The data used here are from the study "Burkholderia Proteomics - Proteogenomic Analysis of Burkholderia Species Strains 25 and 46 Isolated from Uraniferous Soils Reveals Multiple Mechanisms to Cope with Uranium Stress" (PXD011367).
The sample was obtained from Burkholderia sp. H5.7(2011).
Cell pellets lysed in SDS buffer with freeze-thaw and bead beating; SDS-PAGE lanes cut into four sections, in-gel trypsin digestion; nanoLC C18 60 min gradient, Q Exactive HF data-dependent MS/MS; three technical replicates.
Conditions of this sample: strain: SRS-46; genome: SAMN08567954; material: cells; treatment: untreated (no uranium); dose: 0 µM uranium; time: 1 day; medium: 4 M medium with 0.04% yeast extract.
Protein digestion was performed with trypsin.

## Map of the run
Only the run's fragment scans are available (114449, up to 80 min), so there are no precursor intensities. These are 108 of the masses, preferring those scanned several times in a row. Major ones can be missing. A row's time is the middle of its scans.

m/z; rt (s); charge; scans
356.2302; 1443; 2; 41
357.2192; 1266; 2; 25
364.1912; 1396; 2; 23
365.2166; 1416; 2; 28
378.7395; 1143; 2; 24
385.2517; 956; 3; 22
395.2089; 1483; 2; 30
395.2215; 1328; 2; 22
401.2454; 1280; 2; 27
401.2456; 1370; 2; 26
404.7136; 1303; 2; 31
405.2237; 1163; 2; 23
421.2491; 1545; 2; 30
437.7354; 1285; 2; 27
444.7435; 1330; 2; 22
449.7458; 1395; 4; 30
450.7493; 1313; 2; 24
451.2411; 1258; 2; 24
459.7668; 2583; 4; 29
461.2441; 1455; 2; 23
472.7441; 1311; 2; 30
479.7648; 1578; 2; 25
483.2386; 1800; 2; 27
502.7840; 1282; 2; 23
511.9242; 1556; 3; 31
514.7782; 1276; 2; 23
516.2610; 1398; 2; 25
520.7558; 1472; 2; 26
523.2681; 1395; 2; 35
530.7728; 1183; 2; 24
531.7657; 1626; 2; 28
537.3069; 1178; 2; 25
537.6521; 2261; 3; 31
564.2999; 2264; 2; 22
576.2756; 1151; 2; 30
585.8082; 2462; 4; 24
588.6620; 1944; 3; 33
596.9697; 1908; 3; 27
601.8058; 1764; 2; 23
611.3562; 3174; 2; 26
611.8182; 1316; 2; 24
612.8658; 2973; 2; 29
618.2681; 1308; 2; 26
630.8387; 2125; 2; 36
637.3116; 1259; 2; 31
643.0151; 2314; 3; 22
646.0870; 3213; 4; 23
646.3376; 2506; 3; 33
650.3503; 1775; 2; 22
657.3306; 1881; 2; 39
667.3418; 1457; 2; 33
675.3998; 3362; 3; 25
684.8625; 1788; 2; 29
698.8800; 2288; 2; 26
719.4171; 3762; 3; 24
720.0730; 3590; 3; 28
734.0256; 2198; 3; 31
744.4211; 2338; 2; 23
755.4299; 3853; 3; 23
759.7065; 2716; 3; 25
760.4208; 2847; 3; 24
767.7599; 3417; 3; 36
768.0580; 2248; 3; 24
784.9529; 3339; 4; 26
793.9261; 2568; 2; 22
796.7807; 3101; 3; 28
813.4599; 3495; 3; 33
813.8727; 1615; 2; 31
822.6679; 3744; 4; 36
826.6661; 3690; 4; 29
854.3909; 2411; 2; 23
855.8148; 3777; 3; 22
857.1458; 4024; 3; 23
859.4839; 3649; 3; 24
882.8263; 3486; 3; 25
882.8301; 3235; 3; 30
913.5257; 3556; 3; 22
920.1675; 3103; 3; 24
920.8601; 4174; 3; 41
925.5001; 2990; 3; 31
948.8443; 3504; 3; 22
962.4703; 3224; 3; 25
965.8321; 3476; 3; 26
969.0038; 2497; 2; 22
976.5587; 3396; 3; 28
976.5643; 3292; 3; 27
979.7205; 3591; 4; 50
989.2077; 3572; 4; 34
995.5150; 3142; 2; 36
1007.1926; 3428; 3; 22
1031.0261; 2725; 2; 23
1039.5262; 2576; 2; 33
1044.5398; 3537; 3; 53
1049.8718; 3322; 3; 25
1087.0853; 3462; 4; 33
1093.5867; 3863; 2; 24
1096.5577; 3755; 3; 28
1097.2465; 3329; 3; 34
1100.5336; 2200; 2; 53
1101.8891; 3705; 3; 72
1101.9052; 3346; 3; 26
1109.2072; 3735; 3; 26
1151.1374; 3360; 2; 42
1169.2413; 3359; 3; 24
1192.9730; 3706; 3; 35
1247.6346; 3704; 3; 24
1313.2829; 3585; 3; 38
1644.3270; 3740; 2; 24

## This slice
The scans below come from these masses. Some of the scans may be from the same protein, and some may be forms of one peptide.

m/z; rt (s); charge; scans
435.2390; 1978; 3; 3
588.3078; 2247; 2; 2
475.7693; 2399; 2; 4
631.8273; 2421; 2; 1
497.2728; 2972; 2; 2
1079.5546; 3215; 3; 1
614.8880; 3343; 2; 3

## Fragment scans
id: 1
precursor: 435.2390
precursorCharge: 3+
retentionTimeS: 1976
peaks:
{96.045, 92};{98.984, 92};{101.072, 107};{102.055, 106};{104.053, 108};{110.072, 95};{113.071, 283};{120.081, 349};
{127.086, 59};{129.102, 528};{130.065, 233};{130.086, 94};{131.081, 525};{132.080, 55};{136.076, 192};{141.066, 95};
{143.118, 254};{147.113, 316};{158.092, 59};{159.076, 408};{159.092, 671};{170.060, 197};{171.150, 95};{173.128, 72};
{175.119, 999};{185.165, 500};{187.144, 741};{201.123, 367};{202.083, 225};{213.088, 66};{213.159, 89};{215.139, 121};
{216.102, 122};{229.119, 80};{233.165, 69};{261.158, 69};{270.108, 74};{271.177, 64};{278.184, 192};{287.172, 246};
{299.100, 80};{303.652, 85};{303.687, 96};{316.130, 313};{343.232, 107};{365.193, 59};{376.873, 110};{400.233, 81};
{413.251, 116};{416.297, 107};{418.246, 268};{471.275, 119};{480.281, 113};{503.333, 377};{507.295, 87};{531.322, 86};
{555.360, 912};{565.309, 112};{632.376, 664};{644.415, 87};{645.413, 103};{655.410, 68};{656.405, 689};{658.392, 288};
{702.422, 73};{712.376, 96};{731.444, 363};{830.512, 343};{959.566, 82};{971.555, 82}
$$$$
Annotation: 102.055 = imm. E | 129.102 = y(1)-18 | 130.086 = y(1)-17 | 131.081 = a(2) | 141.066 = b(2)-18 | 147.113 = y(1) | 159.076 = b(2) | 159.092 = imm. W | 471.275 = y(8)-18^2+ | 480.281 = y(8)^2+ | 503.333 = y(4) | 632.376 = y(5) | 731.444 = y(6) | 830.512 = y(7) | 959.566 = y(8)
Rank 1: GTWEVVETVRK
Match probability: 99%
From: Cupin (CO711_13115, A0A107NU80, Burkholderia cepacia)

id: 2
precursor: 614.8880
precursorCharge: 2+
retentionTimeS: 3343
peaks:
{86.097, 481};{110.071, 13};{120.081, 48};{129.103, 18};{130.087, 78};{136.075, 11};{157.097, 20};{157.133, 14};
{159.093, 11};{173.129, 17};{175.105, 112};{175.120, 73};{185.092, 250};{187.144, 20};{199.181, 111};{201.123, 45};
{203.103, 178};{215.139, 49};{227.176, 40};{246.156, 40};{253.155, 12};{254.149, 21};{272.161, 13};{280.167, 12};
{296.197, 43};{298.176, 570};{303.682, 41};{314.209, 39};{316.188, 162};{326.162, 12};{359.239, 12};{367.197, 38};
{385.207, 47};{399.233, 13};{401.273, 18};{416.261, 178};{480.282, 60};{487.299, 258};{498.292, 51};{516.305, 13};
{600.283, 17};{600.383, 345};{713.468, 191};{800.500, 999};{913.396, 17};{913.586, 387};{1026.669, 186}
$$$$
Annotation: 86.097 = imm. L/I | 173.129 = int IS-28 | 175.120 = y(1) | 185.092 = b(2)-18 | 187.144 = int TL-28 | 199.181 = int LI-28 | 201.123 = int IS | 203.103 = b(2) | 215.139 = int TL | 227.176 = int LI | 246.156 = y(2) | 296.197 = int LIS-18 | 298.176 = b(3)-18 | 314.209 = int LIS | 316.188 = b(3) | 359.239 = y(3) | 399.233 = y(4)-17 | 416.261 = y(4) | 487.299 = y(5) | 498.292 = b(5)-18 | 516.305 = b(5) | 600.383 = y(6) | 713.468 = y(7) | 800.500 = y(8) | 913.586 = y(9) | 1026.669 = y(10)
Rank 1: TTLISILAGLAR
Match probability: 99%
From: ABC transporter family protein (DM43_6168, A0AA88ZAV0, Burkholderia cepacia)

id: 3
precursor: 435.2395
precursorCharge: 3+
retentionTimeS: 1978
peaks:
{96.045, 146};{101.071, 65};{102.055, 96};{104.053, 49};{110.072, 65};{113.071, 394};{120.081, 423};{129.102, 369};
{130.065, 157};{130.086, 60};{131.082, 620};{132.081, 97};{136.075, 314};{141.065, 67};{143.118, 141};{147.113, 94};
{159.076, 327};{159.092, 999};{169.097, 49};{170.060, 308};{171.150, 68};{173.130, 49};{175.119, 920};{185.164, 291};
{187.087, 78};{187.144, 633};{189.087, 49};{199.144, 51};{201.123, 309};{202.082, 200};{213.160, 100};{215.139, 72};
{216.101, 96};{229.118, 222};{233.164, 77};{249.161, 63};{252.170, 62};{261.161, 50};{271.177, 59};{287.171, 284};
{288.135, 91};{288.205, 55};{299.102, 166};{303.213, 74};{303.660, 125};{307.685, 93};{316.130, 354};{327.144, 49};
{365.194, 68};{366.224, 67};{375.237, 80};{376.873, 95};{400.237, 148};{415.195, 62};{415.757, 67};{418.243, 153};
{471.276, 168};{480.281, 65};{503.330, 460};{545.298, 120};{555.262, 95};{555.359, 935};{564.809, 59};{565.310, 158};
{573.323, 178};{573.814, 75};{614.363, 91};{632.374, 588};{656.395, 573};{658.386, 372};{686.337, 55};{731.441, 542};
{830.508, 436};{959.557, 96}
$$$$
Same precursor as scan 1 and at about the same time. Shared peaks include that scan's b(2), y(1), y(4), y(5), y(6), y(7), y(8) and y(8)^2+.
Annotation: 102.055 = imm. E | 129.102 = y(1)-18 | 130.086 = y(1)-17 | 131.082 = a(2) | 141.065 = b(2)-18 | 147.113 = y(1) | 159.076 = b(2) | 159.092 = imm. W | 252.170 = y(4)^2+ | 303.213 = y(2) | 307.685 = y(5)-18^2+ | 327.144 = b(3)-18 | 366.224 = y(6)^2+ | 415.195 = int WEV | 415.757 = y(7)^2+ | 471.276 = y(8)-18^2+ | 480.281 = y(8)^2+ | 503.330 = y(4) | 555.262 = b(5)-18 | 564.809 = y(9)-17^2+ | 573.323 = y(9)^2+ | 614.363 = y(5)-18 | 632.374 = y(5) | 731.441 = y(6) | 830.508 = y(7) | 959.557 = y(8)
Rank 1: GTWEVVETVRK
Match probability: 99%
From: Cupin (CO711_13115, A0A107NU80, Burkholderia cepacia)

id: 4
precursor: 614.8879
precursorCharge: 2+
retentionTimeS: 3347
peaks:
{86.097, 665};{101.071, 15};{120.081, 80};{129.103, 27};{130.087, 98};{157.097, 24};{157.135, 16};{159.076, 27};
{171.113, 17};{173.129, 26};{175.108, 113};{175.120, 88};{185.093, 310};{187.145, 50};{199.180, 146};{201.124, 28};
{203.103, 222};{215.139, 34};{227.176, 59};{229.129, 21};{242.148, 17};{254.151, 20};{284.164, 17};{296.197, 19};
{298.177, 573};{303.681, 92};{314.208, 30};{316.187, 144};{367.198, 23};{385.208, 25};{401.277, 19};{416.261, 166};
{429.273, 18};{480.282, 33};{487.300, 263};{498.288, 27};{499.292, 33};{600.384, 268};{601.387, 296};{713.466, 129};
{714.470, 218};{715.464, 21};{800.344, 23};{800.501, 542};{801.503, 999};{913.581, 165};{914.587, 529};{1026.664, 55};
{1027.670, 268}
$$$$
Same precursor as scan 2 and at about the same time. Shared peaks include that scan's y(1), y(4), y(5), y(6), y(7), y(8), y(9) and y(10).
Annotation: 86.097 = imm. L/I | 171.113 = int GL | 173.129 = int IS-28 | 175.108 = a(2) | 175.120 = y(1) | 185.093 = b(2)-18 | 187.145 = int TL-28 | 199.180 = int LI-28 | 201.124 = int IS | 203.103 = b(2) | 215.139 = int TL | 227.176 = int LI | 229.129 = y(2)-17 | 242.148 = int LAG | 296.197 = int LIS-18 | 298.177 = b(3)-18 | 314.208 = int LIS | 316.187 = b(3) | 401.277 = a(4) | 416.261 = y(4) | 429.273 = b(4) | 487.300 = y(5) | 498.288 = b(5)-18 | 600.384 = y(6) | 713.466 = y(7) | 800.501 = y(8) | 913.581 = y(9) | 1026.664 = y(10)
Rank 1: TTLISILAGLAR
Match probability: 99%
From: ABC transporter family protein (DM43_6168, A0AA88ZAV0, Burkholderia cepacia)

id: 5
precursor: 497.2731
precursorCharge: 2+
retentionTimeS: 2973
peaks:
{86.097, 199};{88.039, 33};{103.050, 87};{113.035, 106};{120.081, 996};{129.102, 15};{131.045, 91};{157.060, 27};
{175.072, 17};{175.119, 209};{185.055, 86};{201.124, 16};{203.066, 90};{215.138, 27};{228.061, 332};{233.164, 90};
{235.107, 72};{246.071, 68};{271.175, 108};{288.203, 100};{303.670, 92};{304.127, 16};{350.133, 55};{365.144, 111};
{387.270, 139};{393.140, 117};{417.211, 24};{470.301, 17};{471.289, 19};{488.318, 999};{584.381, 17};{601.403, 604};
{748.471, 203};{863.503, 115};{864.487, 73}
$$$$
Annotation: 86.097 = imm. L/I | 88.039 = imm. D | 103.050 = a(1) | 120.081 = imm. F | 131.045 = b(1) | 175.119 = y(1) | 201.124 = int TV | 215.138 = int IT | 228.061 = b(2)-18 | 246.071 = b(2) | 271.175 = y(2)-17 | 288.203 = y(2) | 365.144 = a(3) | 387.270 = y(3) | 393.140 = b(3) | 471.289 = y(4)-17 | 488.318 = y(4) | 584.381 = y(5)-17 | 601.403 = y(5) | 748.471 = y(6) | 863.503 = y(7)
Rank 1: (+43.01)-SDFITVLR
Match probability: 90%
From: Cupin (CO711_13115, A0A107NU80, Burkholderia cepacia)

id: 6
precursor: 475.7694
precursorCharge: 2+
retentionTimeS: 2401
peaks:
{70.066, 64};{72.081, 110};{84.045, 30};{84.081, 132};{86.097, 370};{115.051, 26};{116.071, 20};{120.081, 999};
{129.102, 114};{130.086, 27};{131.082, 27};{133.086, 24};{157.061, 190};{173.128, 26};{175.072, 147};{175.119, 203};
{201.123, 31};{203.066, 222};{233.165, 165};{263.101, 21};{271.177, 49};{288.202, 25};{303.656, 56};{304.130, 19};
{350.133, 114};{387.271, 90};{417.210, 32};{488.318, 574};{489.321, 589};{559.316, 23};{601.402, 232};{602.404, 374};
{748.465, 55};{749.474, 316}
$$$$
Against scan 5, this peptide measures about 43.01 Da lighter. The peaks in common include that scan's y(1), y(2), y(3), y(4), y(5) and y(6). Shifted by that mass: that scan's b(2) to 203.066, b(3) to 350.133.
Annotation: 72.081 = imm. V | 86.097 = imm. L/I | 120.081 = imm. F | 173.128 = int TV-28 | 175.072 = a(2) | 175.119 = y(1) | 201.123 = int TV | 203.066 = b(2) | 263.101 = int DF | 271.177 = y(2)-17 | 288.202 = y(2) | 350.133 = b(3) | 387.271 = y(3) | 488.318 = y(4) | 601.402 = y(5) | 748.465 = y(6)
Rank 1: SDFITVLR
Match probability: 99%
From: Cupin (CO711_13115, A0A107NU80, Burkholderia cepacia)

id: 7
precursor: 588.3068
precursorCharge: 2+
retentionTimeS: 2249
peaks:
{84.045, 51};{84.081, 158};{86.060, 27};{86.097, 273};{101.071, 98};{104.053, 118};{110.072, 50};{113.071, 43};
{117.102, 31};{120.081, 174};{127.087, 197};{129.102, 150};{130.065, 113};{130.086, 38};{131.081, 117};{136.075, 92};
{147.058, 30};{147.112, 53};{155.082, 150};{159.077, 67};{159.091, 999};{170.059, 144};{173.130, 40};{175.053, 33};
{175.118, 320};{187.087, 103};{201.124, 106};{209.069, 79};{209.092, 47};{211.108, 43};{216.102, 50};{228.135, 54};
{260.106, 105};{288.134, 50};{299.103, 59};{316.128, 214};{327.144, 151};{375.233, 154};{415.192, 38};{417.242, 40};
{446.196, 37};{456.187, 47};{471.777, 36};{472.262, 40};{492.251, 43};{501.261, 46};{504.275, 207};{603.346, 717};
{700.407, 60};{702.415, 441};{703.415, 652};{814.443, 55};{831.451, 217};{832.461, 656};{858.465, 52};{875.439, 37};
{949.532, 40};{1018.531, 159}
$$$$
Compared with scan 1, the neutral mass is about 128.10 Da lighter. Recurring here: that scan's b(2). Shifted by that mass: scan 1's y(4) to 375.233 (y(3) here), y(5) to 504.275 (y(4) here), y(6) to 603.346 (y(5) here), y(7) to 702.415 (y(6) here), y(8) to 831.451 (y(7) here).
Annotation: 84.045 = imm. E-18 | 131.081 = a(2) | 159.077 = b(2) | 159.091 = imm. W | 173.130 = int TV-28 | 175.118 = y(1) | 201.124 = int TV | 288.134 = int TW | 316.128 = int WE | 327.144 = b(3)-18 | 375.233 = y(3) | 456.187 = b(4)-18 | 504.275 = y(4) | 603.346 = y(5) | 702.415 = y(6) | 814.443 = y(7)-17 | 831.451 = y(7)
Rank 1: GTWEVVETVR
Match probability: 99%
From: Cupin (CO711_13115, A0A107NU80, Burkholderia cepacia)

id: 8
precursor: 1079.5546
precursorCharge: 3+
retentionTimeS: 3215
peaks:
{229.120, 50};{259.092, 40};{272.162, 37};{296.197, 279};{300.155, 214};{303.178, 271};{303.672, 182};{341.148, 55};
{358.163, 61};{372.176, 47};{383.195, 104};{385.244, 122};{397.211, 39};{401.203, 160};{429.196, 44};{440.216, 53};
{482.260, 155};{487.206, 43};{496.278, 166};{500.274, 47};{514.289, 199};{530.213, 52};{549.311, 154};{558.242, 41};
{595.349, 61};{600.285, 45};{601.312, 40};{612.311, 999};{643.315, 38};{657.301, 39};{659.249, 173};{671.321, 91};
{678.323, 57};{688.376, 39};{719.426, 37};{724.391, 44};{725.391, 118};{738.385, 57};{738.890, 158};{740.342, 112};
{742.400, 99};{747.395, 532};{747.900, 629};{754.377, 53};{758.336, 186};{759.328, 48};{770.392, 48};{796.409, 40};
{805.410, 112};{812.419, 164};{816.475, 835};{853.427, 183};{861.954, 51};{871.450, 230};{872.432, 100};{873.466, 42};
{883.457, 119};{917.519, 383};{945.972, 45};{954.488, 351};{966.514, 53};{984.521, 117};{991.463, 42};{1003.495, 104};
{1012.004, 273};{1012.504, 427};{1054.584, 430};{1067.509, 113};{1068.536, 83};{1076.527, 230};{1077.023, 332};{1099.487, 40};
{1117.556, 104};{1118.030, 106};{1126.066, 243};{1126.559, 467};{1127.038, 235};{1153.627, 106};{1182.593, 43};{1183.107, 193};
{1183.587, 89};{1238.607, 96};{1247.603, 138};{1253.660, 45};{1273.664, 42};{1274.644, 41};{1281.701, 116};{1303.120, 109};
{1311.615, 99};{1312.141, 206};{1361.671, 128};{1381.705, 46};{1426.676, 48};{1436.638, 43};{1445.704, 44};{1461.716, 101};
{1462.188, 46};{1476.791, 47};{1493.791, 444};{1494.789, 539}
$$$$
Annotation: -
Rank 1: unknown
A peptide near this m/z would explain some peaks: LWDTFLQEQLASLPPDQR/2 at m/z 1079.06, with 303.178 = y(2) | 612.311 = y(5) | 725.391 = y(6) | 883.457 = y(8) | 1274.644 = b(10) | 1381.705 = y(12) | 1494.789 = y(13)

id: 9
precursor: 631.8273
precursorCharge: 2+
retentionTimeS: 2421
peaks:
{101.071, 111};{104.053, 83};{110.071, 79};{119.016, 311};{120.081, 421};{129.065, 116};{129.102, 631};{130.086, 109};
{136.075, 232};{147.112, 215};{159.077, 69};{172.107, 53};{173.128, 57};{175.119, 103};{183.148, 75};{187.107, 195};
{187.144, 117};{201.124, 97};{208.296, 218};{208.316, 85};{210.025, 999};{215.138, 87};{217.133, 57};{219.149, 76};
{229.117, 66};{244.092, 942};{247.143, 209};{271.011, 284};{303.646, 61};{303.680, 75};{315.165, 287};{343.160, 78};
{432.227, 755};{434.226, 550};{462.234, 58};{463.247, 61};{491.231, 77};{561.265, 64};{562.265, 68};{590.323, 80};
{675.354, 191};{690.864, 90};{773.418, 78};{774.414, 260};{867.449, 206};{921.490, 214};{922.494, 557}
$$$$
Annotation: 101.071 = a(2) | 104.053 = imm. M | 120.081 = imm. F | 129.065 = b(2) | 129.102 = y(1)-18 | 130.086 = y(1)-17 | 147.112 = y(1) | 244.092 = b(3) | 315.165 = a(4) | 343.160 = b(4) | 432.227 = y(4) | 561.265 = y(5) | 773.418 = y(7)
Rank 1: AGDVFVIEPGMK
Match probability: 95%
From: Cupin (CO711_13115, A0A107NU80, Burkholderia cepacia)

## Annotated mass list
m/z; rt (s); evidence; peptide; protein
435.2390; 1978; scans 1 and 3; GTWEVVETVRK; Cupin (A0A107NU80)
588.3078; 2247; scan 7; GTWEVVETVR; Cupin (A0A107NU80)
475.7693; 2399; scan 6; SDFITVLR; Cupin (A0A107NU80)
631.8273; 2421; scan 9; AGDVFVIEPGMK; Cupin (A0A107NU80)
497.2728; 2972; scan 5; (+43.01)-SDFITVLR; Cupin (A0A107NU80)
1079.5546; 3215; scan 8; unlabelled; -
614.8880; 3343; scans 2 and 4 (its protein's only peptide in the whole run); TTLISILAGLAR; ABC transporter family protein (A0AA88ZAV0) (rests on one peptide)

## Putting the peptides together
- Scans 1, 3, 5, 6, 7 and 9: 4 peptides of Cupin (CO711_13115, A0A107NU80, Burkholderia cepacia). These scans cover residues 2-9 and 87-109 of its 114 residues.